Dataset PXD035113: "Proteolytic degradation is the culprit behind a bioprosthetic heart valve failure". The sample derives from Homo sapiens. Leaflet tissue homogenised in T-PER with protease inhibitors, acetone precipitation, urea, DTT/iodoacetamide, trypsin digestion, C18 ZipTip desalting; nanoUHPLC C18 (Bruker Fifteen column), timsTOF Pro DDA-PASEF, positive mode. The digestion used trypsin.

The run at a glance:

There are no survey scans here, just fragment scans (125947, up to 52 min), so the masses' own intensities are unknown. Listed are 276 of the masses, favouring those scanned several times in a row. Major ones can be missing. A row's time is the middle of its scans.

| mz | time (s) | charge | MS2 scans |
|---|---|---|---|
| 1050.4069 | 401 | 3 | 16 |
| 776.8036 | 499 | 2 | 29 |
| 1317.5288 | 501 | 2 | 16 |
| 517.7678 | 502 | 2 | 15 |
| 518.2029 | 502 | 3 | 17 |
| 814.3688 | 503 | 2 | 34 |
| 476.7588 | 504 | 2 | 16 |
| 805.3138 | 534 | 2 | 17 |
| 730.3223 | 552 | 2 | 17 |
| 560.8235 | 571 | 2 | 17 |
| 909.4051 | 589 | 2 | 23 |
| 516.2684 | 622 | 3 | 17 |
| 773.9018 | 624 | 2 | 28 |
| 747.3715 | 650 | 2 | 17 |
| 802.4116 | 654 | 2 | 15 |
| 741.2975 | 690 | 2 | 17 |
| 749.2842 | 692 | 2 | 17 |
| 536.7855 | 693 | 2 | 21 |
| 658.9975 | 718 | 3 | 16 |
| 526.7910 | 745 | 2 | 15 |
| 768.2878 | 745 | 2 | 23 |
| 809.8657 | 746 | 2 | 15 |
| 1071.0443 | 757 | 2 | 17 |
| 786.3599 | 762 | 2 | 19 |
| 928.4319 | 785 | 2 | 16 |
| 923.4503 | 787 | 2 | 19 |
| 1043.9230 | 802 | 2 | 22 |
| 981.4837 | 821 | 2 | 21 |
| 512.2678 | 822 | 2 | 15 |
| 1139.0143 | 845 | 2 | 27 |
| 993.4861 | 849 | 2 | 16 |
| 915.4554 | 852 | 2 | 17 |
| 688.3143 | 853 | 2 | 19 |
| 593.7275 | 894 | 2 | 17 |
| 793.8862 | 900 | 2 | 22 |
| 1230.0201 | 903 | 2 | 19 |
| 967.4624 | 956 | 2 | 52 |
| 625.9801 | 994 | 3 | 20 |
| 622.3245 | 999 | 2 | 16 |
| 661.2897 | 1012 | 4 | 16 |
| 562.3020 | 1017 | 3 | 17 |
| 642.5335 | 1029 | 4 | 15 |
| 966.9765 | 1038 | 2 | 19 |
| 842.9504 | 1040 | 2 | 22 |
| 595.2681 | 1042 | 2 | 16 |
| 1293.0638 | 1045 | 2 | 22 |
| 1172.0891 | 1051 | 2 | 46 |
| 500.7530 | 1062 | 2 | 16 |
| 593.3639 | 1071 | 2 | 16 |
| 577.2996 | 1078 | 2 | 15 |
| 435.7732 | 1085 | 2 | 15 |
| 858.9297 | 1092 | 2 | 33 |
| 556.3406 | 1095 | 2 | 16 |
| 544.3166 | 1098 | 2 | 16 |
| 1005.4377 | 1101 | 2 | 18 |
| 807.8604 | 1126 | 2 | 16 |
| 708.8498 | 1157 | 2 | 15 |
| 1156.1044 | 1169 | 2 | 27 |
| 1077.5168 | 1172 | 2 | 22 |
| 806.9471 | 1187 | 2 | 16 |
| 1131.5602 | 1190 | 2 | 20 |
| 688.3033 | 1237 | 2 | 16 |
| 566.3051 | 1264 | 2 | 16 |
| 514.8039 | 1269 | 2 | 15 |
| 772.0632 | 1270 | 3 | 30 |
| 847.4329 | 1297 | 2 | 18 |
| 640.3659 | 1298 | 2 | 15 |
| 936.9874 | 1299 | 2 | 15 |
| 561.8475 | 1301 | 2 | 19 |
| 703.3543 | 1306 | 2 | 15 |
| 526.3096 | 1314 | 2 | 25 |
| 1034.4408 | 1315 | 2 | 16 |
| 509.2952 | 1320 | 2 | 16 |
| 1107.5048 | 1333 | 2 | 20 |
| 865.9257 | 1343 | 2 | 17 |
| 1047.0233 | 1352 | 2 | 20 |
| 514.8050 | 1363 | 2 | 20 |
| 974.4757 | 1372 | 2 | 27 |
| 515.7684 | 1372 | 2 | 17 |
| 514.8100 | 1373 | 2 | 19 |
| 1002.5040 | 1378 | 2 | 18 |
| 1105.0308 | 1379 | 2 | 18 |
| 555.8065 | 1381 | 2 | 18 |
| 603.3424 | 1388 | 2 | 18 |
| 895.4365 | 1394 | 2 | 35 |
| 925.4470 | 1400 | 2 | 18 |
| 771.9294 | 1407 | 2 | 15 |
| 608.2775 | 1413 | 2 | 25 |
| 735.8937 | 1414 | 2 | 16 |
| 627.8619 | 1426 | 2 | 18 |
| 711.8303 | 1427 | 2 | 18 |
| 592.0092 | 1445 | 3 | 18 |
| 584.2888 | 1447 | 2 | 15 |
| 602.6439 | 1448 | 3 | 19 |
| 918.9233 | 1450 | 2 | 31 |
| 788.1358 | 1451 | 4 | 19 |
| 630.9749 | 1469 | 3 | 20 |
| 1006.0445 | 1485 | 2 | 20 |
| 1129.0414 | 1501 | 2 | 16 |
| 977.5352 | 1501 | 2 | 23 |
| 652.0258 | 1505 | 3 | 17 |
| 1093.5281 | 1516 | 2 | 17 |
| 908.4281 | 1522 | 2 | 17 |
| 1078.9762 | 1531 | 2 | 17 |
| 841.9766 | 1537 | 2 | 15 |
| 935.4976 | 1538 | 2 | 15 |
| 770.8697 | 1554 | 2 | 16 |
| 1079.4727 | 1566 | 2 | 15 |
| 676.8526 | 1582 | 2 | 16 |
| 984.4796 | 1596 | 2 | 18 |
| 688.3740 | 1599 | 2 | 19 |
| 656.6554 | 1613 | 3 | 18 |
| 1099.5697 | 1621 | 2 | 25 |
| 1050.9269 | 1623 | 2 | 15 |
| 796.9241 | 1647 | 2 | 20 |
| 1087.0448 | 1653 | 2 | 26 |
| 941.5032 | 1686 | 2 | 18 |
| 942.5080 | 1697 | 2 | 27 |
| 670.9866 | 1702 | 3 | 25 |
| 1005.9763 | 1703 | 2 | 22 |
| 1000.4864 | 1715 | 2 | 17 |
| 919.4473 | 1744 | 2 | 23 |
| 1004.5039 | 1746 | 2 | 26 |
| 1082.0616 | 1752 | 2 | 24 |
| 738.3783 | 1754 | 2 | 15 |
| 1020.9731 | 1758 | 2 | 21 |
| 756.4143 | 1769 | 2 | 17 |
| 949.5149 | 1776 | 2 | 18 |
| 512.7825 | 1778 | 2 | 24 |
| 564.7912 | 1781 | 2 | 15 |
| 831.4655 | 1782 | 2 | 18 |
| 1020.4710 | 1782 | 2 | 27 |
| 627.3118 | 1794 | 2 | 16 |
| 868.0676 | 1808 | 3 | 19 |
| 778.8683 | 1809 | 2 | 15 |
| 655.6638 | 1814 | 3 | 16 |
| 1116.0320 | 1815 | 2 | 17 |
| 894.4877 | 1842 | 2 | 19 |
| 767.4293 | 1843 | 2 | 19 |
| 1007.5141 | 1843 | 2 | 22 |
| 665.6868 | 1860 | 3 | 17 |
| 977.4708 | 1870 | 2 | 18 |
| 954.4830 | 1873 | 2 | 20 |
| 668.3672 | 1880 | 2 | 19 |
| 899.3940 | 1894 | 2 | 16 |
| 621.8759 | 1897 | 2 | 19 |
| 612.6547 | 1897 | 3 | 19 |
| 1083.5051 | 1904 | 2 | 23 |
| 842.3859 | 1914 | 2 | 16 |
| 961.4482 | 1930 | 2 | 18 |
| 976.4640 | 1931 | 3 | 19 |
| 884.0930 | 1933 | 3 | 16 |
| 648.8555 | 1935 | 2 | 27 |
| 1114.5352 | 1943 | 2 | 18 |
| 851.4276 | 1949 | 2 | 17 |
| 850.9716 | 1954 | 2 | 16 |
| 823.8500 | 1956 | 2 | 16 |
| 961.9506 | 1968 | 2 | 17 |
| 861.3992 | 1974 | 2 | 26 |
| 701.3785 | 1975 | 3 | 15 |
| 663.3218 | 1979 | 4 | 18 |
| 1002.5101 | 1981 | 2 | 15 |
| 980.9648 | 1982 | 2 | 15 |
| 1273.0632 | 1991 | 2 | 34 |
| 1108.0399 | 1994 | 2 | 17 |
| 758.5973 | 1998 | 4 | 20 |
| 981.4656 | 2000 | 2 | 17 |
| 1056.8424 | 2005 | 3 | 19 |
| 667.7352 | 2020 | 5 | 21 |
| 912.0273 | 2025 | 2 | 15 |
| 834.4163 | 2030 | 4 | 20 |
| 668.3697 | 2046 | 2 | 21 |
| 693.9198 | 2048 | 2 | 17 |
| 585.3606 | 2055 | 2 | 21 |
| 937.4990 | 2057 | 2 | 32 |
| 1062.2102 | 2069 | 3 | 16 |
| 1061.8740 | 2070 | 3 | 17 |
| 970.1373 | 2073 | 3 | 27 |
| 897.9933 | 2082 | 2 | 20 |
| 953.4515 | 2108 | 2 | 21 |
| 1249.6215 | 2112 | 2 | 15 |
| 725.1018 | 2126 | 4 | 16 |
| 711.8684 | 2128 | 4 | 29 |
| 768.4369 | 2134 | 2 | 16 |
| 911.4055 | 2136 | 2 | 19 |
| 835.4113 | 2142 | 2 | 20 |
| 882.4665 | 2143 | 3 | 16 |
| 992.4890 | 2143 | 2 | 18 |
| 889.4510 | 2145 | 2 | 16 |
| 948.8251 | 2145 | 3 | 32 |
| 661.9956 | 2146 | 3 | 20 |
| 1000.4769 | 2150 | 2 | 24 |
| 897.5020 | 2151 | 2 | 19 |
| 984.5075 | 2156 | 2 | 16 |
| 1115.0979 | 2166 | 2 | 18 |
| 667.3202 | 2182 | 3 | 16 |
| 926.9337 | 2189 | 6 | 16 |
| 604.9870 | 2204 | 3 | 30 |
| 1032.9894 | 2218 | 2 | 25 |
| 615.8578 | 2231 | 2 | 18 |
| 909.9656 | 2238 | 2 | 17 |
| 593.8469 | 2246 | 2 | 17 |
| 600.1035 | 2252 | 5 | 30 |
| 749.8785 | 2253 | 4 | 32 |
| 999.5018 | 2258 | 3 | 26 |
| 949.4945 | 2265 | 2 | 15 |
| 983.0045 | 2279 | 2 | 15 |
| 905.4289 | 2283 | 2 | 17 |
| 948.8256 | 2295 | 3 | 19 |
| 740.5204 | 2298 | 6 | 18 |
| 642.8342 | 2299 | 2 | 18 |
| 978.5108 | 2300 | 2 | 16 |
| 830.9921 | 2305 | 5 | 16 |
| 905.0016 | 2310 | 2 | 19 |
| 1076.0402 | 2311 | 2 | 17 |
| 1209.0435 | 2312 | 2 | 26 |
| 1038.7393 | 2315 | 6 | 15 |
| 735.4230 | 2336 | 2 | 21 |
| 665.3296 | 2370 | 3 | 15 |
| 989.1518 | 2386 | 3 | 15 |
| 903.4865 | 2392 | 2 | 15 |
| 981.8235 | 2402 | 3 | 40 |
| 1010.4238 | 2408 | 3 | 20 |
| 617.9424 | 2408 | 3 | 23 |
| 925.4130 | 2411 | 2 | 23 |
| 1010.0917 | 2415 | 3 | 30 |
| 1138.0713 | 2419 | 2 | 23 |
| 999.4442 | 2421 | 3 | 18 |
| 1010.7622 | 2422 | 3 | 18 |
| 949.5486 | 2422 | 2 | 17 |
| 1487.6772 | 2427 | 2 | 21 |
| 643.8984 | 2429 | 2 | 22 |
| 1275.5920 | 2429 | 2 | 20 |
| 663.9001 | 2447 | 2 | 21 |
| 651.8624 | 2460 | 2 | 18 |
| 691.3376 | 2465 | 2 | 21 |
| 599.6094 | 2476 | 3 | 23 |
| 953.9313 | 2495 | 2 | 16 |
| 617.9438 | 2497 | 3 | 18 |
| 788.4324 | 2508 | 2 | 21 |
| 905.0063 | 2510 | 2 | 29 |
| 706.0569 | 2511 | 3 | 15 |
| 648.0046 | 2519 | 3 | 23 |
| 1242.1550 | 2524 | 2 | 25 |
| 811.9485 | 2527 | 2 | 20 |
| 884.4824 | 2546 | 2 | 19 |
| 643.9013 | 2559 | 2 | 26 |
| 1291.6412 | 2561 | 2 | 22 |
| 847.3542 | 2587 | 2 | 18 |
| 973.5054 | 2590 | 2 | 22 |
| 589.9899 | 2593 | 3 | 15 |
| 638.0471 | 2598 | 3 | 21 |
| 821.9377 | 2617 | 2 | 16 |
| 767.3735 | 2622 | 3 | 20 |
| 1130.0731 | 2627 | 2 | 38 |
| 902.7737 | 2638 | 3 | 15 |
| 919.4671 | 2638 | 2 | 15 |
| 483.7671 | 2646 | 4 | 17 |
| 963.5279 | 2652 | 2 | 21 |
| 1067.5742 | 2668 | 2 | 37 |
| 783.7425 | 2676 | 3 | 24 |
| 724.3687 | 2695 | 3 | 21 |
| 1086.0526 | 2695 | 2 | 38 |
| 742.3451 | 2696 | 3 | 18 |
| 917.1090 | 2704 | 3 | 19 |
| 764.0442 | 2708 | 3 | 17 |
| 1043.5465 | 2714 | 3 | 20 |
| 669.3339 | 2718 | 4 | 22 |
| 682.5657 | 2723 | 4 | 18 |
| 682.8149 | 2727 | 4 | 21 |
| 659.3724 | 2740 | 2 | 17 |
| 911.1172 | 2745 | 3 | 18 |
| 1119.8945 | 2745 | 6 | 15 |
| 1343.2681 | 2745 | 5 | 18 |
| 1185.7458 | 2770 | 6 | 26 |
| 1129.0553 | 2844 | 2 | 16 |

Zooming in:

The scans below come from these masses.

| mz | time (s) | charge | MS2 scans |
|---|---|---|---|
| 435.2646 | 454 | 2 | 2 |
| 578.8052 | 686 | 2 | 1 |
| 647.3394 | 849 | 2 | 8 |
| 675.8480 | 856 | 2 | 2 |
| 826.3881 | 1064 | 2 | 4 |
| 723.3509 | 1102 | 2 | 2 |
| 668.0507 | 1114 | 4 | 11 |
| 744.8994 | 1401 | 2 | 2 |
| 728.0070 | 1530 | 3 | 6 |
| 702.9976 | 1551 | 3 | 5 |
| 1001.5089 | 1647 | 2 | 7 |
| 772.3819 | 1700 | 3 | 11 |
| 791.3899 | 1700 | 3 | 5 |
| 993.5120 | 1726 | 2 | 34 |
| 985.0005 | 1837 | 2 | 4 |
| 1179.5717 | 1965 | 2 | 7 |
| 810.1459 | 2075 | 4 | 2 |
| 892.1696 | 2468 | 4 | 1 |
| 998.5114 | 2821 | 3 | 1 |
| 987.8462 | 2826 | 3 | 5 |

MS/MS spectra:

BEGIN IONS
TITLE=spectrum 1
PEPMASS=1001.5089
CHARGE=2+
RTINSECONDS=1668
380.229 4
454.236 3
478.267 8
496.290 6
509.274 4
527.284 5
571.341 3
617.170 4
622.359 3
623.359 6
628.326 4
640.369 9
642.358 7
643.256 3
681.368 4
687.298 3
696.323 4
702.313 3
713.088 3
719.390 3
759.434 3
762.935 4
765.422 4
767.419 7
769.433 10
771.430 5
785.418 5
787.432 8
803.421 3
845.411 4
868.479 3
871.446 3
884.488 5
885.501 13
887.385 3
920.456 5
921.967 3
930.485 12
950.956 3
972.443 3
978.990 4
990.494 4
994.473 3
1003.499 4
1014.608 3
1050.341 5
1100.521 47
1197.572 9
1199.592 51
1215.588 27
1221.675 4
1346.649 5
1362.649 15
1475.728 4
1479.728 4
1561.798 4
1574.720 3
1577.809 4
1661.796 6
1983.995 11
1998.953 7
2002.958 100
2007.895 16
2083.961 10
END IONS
Assignment: no peptide assigned

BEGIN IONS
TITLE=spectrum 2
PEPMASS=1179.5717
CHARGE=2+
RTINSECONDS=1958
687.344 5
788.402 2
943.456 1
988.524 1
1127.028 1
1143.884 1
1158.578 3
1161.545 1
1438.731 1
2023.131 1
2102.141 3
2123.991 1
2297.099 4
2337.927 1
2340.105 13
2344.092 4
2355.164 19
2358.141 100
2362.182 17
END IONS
Assignment: [+43.0058]-QSNNKYAASSYLSLTPEQWK [doubtful]
Annotated peaks:
- 687.344: y5
- 788.402: y6
- 988.524: y8
- 1438.731: y12
- 2358.141: precursor

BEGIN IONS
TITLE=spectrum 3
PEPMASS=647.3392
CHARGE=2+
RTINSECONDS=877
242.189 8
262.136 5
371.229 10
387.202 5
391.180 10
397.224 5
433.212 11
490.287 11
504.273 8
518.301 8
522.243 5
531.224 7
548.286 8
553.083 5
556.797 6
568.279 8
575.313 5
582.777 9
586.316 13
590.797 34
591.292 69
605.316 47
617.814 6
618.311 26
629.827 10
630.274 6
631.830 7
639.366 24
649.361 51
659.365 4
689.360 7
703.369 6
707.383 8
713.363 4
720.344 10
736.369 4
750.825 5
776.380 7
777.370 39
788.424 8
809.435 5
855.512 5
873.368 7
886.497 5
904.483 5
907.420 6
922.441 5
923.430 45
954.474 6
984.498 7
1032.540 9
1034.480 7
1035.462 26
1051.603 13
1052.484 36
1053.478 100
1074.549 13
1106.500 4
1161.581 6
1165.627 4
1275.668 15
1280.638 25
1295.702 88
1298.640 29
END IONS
Assignment: LKEFGNTLEDK [confident]
Annotated peaks:
- 262.136: y2
- 391.180: y3
- 504.273: y4
- 605.316: y5
- 776.380: y7
- 923.430: y8
- 1052.484: y9
- 590.797: y10(2+)
- 242.189: b2
- 371.229: b3
- 518.301: b4
- 575.313: b5
- 689.360: b6
- 1032.540: b9
- 1034.480: y9-H2O
- 1035.462: y9-NH3
- 387.202: b7-NH3(2+)

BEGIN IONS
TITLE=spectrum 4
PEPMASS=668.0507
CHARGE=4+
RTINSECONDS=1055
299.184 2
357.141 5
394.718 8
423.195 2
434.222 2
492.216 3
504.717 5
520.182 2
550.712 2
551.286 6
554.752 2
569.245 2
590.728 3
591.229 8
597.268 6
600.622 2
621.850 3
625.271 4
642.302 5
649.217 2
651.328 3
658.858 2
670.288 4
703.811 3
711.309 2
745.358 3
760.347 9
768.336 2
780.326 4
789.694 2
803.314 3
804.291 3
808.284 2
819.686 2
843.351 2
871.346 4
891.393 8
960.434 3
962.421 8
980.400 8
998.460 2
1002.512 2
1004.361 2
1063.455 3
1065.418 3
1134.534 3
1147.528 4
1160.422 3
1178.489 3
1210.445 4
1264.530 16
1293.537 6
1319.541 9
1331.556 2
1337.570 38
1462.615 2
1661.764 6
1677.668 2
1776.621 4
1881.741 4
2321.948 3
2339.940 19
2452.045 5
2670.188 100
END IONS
Assignment: [+57.0215]-VHKEC[+57.0215]C[+57.0215]HGDLLEC[+57.0215]ADDRADLAK [tentative]; alternatively VH[+57.0215]KEC[+57.0215]C[+57.0215]HGDLLEC[+57.0215]ADDRADLAK [doubtful]; alternatively VHK[+57.0215]EC[+57.0215]C[+57.0215]HGDLLEC[+57.0215]ADDRADLAK [doubtful]
The doubt is over which residue is modified.
Annotated peaks (top candidate):
- 394.718: y7(2+)
- 1134.534: y10
- 745.358: y13(2+)
- 1661.764: y15
- 551.286: b4
- 711.309: b5
- 871.346: b6
- 504.717: b7(2+)
- 1065.418: b8
- 590.728: b9(2+)
- 1293.537: b10
- 703.811: b11(2+)
- 768.336: b12(2+)
- 1881.741: b15
- 780.326: b19(3+)
- 2452.045: b20
- 891.393: y16-NH3(2+)
- 1677.668: b13-H2O
- 2321.948: b19-NH3
- 843.351: a6

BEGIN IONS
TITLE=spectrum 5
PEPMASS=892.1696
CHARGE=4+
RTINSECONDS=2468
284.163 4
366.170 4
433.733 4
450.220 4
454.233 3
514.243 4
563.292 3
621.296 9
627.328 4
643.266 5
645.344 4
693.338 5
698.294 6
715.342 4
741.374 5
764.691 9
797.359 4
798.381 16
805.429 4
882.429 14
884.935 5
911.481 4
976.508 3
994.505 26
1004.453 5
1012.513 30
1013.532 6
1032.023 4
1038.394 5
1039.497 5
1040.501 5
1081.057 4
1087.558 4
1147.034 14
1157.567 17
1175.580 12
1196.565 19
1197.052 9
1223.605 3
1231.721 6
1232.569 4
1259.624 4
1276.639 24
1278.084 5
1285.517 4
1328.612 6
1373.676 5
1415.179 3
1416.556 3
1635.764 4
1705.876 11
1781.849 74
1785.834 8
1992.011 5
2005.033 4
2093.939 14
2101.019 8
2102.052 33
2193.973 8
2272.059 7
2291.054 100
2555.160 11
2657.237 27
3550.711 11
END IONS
Assignment: HNVYINGITYTPVSSTN[-17.0265]EKDM[+15.9949]YSFLEDMGLK [doubtful]
Annotated peaks:
- 563.292: y5
- 1039.497: y9
- 2093.939: y18
- 514.243: b4
- 627.328: b5
- 741.374: b6
- 798.381: b7
- 911.481: b8
- 1012.513: b9
- 1175.580: b10
- 1276.639: b11
- 1373.676: b12
- 2102.052: b19
- 2272.059: y20-H2O
- 994.505: b9-H2O
- 1157.567: b10-H2O
- 1259.624: b11-NH3
- 284.163: int PVS
- 366.170: int TYT
- 1040.501: y9 iso1

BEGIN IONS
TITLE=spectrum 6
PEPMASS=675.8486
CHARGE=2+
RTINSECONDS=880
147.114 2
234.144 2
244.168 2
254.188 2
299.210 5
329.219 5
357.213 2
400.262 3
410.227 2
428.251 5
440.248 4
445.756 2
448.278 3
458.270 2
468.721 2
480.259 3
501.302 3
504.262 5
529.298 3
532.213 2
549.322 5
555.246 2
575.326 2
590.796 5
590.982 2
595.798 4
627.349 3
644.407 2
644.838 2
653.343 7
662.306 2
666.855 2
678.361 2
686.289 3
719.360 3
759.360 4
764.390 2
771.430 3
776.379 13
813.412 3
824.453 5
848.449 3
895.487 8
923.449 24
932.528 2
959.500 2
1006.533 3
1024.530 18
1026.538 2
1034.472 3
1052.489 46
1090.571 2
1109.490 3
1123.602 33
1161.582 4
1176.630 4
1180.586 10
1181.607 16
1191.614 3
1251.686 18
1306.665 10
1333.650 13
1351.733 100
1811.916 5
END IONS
Relative to scan 3, the neutral mass is about 57.02 Da heavier. Shared peaks include that scan's y4, y7, y8, y9 and y10(2+). Moved by the same mass: that scan's b2 to 299.210, b3 to 428.251, b4 to 575.326.
Assignment: [+57.0215]-LKEFGNTLEDK [fairly confident]
Annotated peaks:
- 147.114: y1
- 504.262: y4
- 719.360: y6
- 776.379: y7
- 923.449: y8
- 1052.489: y9
- 1180.586: y10
- 590.796: y10(2+)
- 299.210: b2
- 428.251: b3
- 575.326: b4
- 759.360: y7-NH3
- 1034.472: y9-H2O
- 400.262: a3

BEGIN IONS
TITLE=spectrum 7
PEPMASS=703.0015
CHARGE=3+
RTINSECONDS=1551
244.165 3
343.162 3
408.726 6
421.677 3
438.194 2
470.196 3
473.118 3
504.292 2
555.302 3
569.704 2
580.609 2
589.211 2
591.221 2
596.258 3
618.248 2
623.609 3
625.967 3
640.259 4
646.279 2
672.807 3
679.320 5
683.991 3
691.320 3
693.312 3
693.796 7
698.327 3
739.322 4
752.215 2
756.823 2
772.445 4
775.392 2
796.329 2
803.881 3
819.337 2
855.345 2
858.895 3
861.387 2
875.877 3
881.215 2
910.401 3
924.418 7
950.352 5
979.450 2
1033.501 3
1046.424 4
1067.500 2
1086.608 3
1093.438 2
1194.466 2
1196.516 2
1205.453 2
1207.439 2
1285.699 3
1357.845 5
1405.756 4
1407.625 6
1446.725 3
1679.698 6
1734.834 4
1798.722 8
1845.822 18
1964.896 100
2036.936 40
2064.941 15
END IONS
Assignment: AAFTE[-18.0106]C[+57.0215]C[+57.0215]QAADKAAC[+57.0215]LLPK [leaning]; alternatively AAFT[-18.0106]EC[+57.0215]C[+57.0215]QAADKAAC[+57.0215]LLPK [doubtful]
The doubt is over which residue is modified.
Annotated peaks (top candidate):
- 244.165: y2
- 772.445: y7
- 1086.608: y10
- 1285.699: y12
- 858.895: y15(2+)
- 1964.896: y17
- 679.320: y18(3+)
- 950.352: b8
- 1207.439: b11
- 739.322: b14(2+)
- 819.337: b15(2+)
- 875.877: b16(2+)
- 1845.822: b17-H2O

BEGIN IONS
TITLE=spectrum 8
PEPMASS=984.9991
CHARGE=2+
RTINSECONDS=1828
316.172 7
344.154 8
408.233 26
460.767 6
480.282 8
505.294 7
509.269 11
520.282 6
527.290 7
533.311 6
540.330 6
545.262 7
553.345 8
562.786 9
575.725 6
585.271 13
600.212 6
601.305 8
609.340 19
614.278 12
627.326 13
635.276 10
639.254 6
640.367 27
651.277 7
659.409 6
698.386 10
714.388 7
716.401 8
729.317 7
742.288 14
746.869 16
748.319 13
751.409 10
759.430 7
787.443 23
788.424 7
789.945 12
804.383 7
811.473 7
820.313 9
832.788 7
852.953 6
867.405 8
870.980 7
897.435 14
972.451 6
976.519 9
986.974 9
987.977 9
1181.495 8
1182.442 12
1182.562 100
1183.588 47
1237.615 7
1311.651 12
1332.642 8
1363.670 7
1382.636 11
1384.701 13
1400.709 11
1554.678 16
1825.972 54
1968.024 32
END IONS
Assignment: no reliable match

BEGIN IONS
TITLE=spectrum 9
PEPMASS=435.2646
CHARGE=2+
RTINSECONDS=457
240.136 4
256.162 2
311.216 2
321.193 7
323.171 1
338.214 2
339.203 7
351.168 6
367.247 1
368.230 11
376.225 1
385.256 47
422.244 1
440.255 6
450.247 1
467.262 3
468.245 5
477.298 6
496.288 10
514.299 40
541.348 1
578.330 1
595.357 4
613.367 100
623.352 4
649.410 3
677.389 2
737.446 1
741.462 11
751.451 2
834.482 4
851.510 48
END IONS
Assignment: QKVEPLR [confident]
Annotated peaks:
- 385.256: y3
- 514.299: y4
- 613.367: y5
- 741.462: y6
- 367.247: y3-H2O
- 368.230: y3-NH3
- 496.288: y4-H2O
- 595.357: y5-H2O
- 240.136: b2-NH3
- 338.214: b3-H2O
- 339.203: b3-NH3
- 467.262: b4-H2O
- 468.245: b4-NH3
- 677.389: b6-H2O

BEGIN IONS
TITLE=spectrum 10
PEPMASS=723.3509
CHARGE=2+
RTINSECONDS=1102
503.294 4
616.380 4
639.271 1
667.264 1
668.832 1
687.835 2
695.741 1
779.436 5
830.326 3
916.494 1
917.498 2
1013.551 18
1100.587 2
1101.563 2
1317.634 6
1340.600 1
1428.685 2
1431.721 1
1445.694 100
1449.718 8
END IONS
Assignment: AGGC[+57.0215]SPHYILNTR [confident]
Annotated peaks:
- 503.294: y4
- 616.380: y5
- 779.436: y6
- 916.494: y7
- 1013.551: y8
- 1100.587: y9
- 1317.634: y11
- 687.835: y12(2+)
- 667.264: b7
- 830.326: b8
- 639.271: a7
- 1445.694: precursor

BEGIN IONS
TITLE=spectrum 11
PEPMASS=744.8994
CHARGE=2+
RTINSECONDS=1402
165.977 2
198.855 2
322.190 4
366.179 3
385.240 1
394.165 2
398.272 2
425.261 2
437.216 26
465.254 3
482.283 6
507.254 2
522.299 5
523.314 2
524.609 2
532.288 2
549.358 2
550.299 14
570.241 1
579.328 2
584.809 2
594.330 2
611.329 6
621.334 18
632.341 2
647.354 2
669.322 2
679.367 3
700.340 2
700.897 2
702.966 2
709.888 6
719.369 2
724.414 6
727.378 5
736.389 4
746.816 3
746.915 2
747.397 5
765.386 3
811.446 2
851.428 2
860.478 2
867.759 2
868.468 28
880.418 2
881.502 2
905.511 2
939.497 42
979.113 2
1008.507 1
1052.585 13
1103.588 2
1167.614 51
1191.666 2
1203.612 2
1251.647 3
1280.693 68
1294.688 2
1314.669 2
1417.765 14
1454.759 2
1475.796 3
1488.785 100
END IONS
Assignment: AHLDIAGSLEGHLR [confident]
Annotated peaks:
- 425.261: y3
- 482.283: y4
- 611.329: y5
- 724.414: y6
- 811.446: y7
- 868.468: y8
- 939.497: y9
- 1052.585: y10
- 1167.614: y11
- 1280.693: y12
- 1417.765: y13
- 322.190: b3
- 437.216: b4
- 550.299: b5
- 621.334: b6
- 765.386: b8
- 1314.669: b13
- 465.254: y4-NH3
- 851.428: y8-NH3
- 632.341: y12-NH3(2+)
- 532.288: b5-H2O
- 860.478: b9-H2O
- 736.389: precursor-NH3(2+)
- 1488.785: precursor
- 366.179: int HLD

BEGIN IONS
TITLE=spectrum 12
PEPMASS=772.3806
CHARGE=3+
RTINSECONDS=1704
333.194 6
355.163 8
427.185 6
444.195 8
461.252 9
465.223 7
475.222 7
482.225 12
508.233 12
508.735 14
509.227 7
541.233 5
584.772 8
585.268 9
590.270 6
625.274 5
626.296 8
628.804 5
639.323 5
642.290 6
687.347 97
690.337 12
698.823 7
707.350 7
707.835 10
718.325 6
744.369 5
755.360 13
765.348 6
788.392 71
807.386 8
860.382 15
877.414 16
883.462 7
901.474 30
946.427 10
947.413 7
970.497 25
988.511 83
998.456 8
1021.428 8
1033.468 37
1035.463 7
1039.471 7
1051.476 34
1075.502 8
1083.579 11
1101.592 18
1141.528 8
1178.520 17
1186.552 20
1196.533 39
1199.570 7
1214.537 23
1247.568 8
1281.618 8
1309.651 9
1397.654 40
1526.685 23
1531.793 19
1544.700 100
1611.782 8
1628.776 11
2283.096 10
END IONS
Assignment: QSNNKYAASSYLSLTPEQWK [fairly confident]
Annotated peaks:
- 333.194: y2
- 461.252: y3
- 687.347: y5
- 788.392: y6
- 901.474: y7
- 988.511: y8
- 1101.592: y9
- 877.414: b8
- 1051.476: b10
- 1214.537: b11
- 707.835: b13(2+)
- 1628.776: b15
- 883.462: y7-H2O
- 970.497: y8-H2O
- 1083.579: y9-H2O
- 718.325: b6-NH3
- 860.382: b8-NH3
- 946.427: b9-H2O
- 947.413: b9-NH3
- 1033.468: b10-H2O
- 1196.533: b11-H2O
- 1397.654: b13-NH3
- 698.823: b13-H2O(2+)
- 755.360: b14-H2O(2+)
- 1611.782: b15-NH3
- 1186.552: a11
- 355.163: int PEQ

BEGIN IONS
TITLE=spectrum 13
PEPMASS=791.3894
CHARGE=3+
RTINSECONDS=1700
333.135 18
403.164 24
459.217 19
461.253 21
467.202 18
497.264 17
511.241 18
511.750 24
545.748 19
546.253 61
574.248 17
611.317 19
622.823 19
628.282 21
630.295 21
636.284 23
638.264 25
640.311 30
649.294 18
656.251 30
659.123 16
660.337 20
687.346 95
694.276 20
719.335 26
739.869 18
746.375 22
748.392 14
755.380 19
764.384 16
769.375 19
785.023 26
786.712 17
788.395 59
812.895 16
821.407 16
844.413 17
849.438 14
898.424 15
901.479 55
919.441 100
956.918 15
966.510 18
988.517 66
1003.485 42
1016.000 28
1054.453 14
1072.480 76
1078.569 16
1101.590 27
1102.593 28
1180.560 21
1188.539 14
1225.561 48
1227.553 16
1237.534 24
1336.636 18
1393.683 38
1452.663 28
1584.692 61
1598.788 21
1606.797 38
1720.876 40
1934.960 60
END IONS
Assignment: QSNNK[+57.0215]YAASSYLSLTPEQWK [doubtful]; alternatively [+57.0215]-QSNNKYAASSYLSLTPEQWK [doubtful]
The doubt is over which residue is modified.
Annotated peaks (top candidate):
- 461.253: y3
- 687.346: y5
- 788.395: y6
- 901.479: y7
- 988.517: y8
- 1101.590: y9
- 755.380: y13(2+)
- 511.241: b9(2+)
- 636.284: b11(2+)
- 746.375: y13-H2O(2+)
- 459.217: b8-NH3(2+)
- 545.748: b10-H2O(2+)
- 1102.593: y9 iso1

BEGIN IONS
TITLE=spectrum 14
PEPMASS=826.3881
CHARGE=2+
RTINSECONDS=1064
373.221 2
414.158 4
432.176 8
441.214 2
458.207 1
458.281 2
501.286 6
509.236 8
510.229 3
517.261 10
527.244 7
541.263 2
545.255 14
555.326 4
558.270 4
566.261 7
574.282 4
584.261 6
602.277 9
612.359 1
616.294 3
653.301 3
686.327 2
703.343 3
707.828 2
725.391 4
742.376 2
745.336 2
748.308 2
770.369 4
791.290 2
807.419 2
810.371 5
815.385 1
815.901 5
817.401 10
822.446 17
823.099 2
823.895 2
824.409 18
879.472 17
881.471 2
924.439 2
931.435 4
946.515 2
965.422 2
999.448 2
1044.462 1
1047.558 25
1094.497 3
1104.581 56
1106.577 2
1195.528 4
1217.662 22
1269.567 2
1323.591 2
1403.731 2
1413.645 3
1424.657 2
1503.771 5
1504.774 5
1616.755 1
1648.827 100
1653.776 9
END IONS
Assignment: QVTQTYWEDQPTR [fairly confident]
Annotated peaks:
- 373.221: y3
- 501.286: y4
- 616.294: y5
- 745.336: y6
- 931.435: y7
- 1094.497: y8
- 1195.528: y9
- 1323.591: y10
- 1424.657: y11
- 653.301: y10-H2O(2+)
- 541.263: b5-NH3
- 703.343: b6-H2O

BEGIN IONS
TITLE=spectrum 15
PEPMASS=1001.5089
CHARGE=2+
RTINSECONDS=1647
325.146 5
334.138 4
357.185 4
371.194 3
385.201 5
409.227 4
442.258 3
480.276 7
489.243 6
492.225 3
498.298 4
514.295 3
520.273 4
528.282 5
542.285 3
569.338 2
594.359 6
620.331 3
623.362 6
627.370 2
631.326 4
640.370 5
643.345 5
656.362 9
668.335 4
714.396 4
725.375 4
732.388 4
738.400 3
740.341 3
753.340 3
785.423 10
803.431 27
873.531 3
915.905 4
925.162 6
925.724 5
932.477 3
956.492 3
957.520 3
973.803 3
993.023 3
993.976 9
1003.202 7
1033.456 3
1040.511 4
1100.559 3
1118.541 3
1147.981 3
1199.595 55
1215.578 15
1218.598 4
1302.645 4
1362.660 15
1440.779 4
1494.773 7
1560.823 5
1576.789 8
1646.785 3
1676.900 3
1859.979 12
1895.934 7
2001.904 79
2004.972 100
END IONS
Assignment: unknown

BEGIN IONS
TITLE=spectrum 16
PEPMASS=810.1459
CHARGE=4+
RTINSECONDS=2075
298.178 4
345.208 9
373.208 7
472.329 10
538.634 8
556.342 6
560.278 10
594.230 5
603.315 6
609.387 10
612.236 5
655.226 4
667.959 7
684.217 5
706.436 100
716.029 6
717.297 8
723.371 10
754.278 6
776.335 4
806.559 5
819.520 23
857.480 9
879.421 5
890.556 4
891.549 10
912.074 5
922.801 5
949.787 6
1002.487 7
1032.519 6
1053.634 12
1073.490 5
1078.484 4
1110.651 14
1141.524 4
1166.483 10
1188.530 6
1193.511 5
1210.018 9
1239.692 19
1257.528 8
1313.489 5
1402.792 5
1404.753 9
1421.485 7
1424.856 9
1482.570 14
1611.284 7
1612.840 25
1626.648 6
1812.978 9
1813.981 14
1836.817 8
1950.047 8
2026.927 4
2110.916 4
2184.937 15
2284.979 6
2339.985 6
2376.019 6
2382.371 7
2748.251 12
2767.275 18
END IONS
Assignment: TTGIVM[+15.9949]DSGDGVTHTVPIYEGYALPHAILR and a potassium ion in place of a proton (+37.956 Da), position not fixed by the fragments [doubtful]; alternatively TTGIVMDSGDGVTHTVP[+15.9949]IYEGYALPHAILR, carrying a potassium ion in place of a proton (+37.956 Da) at an undetermined site [doubtful]; alternatively TTGIVMDSGDGVTH[+15.9949]TVPIYEGYALPHAILR + a potassium ion in place of a proton (+37.956 Da) (site open) [doubtful]
The doubt is over which residue is modified.
Annotated peaks (top candidate):
- 472.329: y4
- 609.387: y5
- 706.436: y6
- 819.520: y7
- 890.556: y8
- 1053.634: y9
- 1110.651: y10
- 1239.692: y11
- 1812.978: y16
- 1950.047: y17
- 373.208: b4
- 2184.937: b21
- 1210.018: b23(2+)
- 345.208: y6-NH3(2+)
- 754.278: b7-H2O
- 2748.251: b26-H2O
- 298.178: int TVP
- 1813.981: y16 iso1

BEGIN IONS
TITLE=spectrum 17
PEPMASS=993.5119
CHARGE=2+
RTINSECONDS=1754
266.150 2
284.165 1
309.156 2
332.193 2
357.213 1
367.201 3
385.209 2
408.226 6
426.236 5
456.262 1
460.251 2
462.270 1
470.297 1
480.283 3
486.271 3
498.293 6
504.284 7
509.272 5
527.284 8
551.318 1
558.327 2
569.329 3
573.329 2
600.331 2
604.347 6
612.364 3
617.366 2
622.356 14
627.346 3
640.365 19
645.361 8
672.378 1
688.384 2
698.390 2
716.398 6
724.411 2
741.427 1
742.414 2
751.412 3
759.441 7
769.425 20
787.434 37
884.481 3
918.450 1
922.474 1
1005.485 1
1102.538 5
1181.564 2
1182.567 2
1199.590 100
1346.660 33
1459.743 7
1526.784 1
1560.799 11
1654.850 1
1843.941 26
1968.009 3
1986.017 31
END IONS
Assignment: AAPSVTLFPPSSEELQANK [confident]
Annotated peaks:
- 332.193: y3
- 460.251: y4
- 573.329: y5
- 918.450: y8
- 1005.485: y9
- 1102.538: y10
- 1199.590: y11
- 1346.660: y12
- 1459.743: y13
- 1560.799: y14
- 1843.941: y17
- 922.474: y17(2+)
- 426.236: b5
- 527.284: b6
- 640.365: b7
- 787.434: b8
- 884.481: b9
- 1526.784: b15
- 1654.850: b16
- 1182.567: y11-NH3
- 309.156: b4-H2O
- 408.226: b5-H2O
- 509.272: b6-H2O
- 622.356: b7-H2O
- 769.425: b8-H2O
- 759.441: a8
- 1986.017: precursor
- 385.209: int PSVT
- 498.293: int PSVTL
- 645.361: int PSVTLF

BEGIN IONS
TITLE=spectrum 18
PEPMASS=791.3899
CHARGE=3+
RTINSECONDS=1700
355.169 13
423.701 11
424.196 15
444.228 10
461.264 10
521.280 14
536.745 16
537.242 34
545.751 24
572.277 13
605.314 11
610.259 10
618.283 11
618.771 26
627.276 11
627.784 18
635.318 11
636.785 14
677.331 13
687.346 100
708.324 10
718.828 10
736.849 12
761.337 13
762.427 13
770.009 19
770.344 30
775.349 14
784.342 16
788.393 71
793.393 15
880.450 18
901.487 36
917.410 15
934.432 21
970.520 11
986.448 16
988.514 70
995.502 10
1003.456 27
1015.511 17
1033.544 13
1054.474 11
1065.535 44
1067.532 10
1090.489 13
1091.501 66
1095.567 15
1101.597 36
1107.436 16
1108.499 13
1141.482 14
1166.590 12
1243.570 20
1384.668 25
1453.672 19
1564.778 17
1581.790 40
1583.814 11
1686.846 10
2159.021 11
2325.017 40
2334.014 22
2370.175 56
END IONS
Assignment: QSNNK[+57.0215]YAASSYLSLTPEQWK [doubtful]; alternatively [+57.0215]-QSNNKYAASSYLSLTPEQWK [doubtful]
The doubt is over which residue is modified.
Annotated peaks (top candidate):
- 687.346: y5
- 788.393: y6
- 901.487: y7
- 988.514: y8
- 1101.597: y9
- 934.432: b8
- 1108.499: b10
- 1384.668: b12
- 444.228: y3-NH3
- 572.277: y4-H2O
- 775.349: b6-NH3
- 917.410: b8-NH3
- 1003.456: b9-H2O
- 1090.489: b10-H2O
- 545.751: b10-H2O(2+)
- 627.276: b11-H2O(2+)
- 627.784: b11-NH3(2+)
- 1453.672: b13-H2O

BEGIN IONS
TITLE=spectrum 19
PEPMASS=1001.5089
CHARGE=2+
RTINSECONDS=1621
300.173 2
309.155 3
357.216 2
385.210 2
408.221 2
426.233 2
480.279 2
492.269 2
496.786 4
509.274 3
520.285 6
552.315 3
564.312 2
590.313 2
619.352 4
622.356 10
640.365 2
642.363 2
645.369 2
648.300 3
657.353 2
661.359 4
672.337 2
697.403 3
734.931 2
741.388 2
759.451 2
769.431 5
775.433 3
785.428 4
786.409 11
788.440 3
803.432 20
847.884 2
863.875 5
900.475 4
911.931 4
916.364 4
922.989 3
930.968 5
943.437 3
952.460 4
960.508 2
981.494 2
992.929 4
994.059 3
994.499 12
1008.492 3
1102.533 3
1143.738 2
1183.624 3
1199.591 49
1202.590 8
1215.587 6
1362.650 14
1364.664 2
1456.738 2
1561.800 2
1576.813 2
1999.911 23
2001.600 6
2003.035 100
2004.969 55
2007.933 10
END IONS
Assignment: none found

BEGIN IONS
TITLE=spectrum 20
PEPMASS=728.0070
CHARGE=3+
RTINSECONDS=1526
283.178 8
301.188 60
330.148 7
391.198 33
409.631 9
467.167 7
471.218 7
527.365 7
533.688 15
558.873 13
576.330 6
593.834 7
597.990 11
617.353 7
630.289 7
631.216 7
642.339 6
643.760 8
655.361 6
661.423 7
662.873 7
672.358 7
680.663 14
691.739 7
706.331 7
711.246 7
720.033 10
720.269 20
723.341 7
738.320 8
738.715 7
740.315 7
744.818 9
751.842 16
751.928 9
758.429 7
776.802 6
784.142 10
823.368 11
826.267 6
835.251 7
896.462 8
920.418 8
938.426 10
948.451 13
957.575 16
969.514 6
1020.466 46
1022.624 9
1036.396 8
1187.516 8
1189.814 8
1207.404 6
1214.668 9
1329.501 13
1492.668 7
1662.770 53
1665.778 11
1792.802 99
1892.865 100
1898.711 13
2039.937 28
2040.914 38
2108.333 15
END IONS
Assignment: unknown

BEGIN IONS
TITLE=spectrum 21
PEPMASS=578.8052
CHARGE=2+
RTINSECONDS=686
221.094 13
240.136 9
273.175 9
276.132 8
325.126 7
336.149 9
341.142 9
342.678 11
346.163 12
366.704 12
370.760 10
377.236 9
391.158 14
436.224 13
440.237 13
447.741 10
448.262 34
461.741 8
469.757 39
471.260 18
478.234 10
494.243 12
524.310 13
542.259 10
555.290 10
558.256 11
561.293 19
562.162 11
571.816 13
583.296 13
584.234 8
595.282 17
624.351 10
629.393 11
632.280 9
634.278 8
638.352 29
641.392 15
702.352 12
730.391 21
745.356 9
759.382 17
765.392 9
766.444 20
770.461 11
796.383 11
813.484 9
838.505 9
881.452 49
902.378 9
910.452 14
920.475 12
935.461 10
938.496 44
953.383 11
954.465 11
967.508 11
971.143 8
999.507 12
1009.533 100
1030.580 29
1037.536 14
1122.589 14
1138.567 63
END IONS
Assignment: FAGDKGYLTK[+57.0215] [doubtful]; alternatively FAGDK[+57.0215]GYLTK [doubtful]
The doubt is over which residue is modified.
Annotated peaks (top candidate):
- 638.352: y5
- 766.444: y6
- 938.496: y8
- 469.757: y8(2+)
- 1009.533: y9
- 276.132: b3
- 391.158: b4
- 920.475: y8-H2O
- 558.256: b6-H2O
- 935.461: b9-H2O

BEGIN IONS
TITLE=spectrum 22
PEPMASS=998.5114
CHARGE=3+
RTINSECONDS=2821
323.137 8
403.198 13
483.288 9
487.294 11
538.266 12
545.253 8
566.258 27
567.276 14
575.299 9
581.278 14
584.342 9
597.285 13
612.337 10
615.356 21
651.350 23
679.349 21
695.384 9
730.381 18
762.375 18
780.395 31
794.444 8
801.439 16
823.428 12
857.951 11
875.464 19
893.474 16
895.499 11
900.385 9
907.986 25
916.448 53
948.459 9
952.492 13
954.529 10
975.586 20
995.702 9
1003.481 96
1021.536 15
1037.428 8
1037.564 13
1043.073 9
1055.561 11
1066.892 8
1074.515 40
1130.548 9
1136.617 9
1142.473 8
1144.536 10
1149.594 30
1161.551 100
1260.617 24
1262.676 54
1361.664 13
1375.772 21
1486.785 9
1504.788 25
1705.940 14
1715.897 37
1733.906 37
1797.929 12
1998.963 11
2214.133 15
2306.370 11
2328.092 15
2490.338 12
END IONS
Assignment: LW[+31.9898]AYLTIQQLLEQTVSASDADQQALR [fairly confident]
Annotated peaks:
- 487.294: y4
- 615.356: y5
- 730.381: y6
- 916.448: y8
- 1003.481: y9
- 1074.515: y10
- 1161.551: y11
- 581.278: y11(2+)
- 1260.617: y12
- 1361.664: y13
- 2214.133: y20
- 403.198: b3
- 566.258: b4
- 679.349: b5
- 780.395: b6
- 893.474: b7
- 1021.536: b8
- 1149.594: b9
- 1262.676: b10
- 1375.772: b11
- 1504.788: b12
- 1733.906: b14
- 762.375: b6-H2O
- 875.464: b7-H2O
- 1486.785: b12-H2O
- 1715.897: b14-H2O
- 538.266: a4
- 651.350: a5

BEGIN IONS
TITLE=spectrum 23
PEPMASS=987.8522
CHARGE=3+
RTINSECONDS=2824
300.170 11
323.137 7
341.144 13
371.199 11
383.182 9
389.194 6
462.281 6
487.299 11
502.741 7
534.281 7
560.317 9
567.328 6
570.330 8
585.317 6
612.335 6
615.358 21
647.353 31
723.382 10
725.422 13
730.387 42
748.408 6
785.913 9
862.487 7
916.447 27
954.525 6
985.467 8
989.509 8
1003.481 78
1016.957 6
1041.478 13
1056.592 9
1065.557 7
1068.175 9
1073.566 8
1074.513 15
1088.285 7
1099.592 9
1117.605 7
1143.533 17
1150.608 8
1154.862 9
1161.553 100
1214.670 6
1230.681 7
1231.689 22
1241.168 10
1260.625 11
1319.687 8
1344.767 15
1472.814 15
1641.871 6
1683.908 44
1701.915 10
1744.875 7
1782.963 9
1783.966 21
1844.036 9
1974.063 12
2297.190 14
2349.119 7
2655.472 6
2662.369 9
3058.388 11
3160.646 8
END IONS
Against scan 22, the neutral mass is about 31.98 Da lighter. The peaks in common include that scan's y4, y5, y6, y8, y9, y10, y11 and y12. Shifted by that mass: that scan's b4 to 534.281, b6 to 748.408, b9 to 1117.605, b10 to 1230.681, b12 to 1472.814.
Assignment: LWAYLTIQQLLEQTVSASDADQQALR [confident]
Annotated peaks:
- 487.299: y4
- 615.358: y5
- 730.387: y6
- 916.447: y8
- 1003.481: y9
- 1074.513: y10
- 1161.553: y11
- 1260.625: y12
- 2662.369: y24
- 300.170: b2
- 534.281: b4
- 647.353: b5
- 748.408: b6
- 1117.605: b9
- 1230.681: b10
- 1472.814: b12
- 1701.915: b14
- 985.467: y9-H2O
- 1143.533: y11-H2O
- 2297.190: y21-H2O
- 1099.592: b9-H2O
- 1683.908: b14-H2O
- 1782.963: b15-H2O
- 1783.966: b15-NH3

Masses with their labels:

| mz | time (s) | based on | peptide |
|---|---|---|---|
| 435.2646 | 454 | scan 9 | QKVEPLR |
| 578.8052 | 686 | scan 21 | FAGDKGYLTK[+57.0215] (only a guess) |
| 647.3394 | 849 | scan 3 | LKEFGNTLEDK |
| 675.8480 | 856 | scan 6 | [+57.0215]-LKEFGNTLEDK |
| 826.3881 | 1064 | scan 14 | QVTQTYWEDQPTR |
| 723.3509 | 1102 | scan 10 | AGGC[+57.0215]SPHYILNTR |
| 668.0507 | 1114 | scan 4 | [+57.0215]-VHKEC[+57.0215]C[+57.0215]HGDLLEC[+57.0215]ADDRADLAK (uncertain) |
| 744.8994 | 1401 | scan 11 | AHLDIAGSLEGHLR |
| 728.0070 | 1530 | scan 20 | not assigned |
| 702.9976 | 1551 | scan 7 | AAFTE[-18.0106]C[+57.0215]C[+57.0215]QAADKAAC[+57.0215]LLPK (site uncertain) |
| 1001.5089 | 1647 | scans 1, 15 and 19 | not assigned |
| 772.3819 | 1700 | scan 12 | QSNNKYAASSYLSLTPEQWK |
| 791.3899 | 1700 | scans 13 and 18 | QSNNK[+57.0215]YAASSYLSLTPEQWK (only a guess) |
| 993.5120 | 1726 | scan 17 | AAPSVTLFPPSSEELQANK |
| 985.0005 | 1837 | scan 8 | not assigned |
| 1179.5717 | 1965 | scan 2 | [+43.0058]-QSNNKYAASSYLSLTPEQWK (only a guess) |
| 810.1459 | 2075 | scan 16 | TTGIVM[+15.9949]DSGDGVTHTVPIYEGYALPHAILR + a potassium ion in place of a proton (+37.956 Da) (site open) (only a guess) |
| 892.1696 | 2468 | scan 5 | HNVYINGITYTPVSSTN[-17.0265]EKDM[+15.9949]YSFLEDMGLK (only a guess) |
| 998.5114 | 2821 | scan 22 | LW[+31.9898]AYLTIQQLLEQTVSASDADQQALR |
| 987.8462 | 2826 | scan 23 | LWAYLTIQQLLEQTVSASDADQQALR |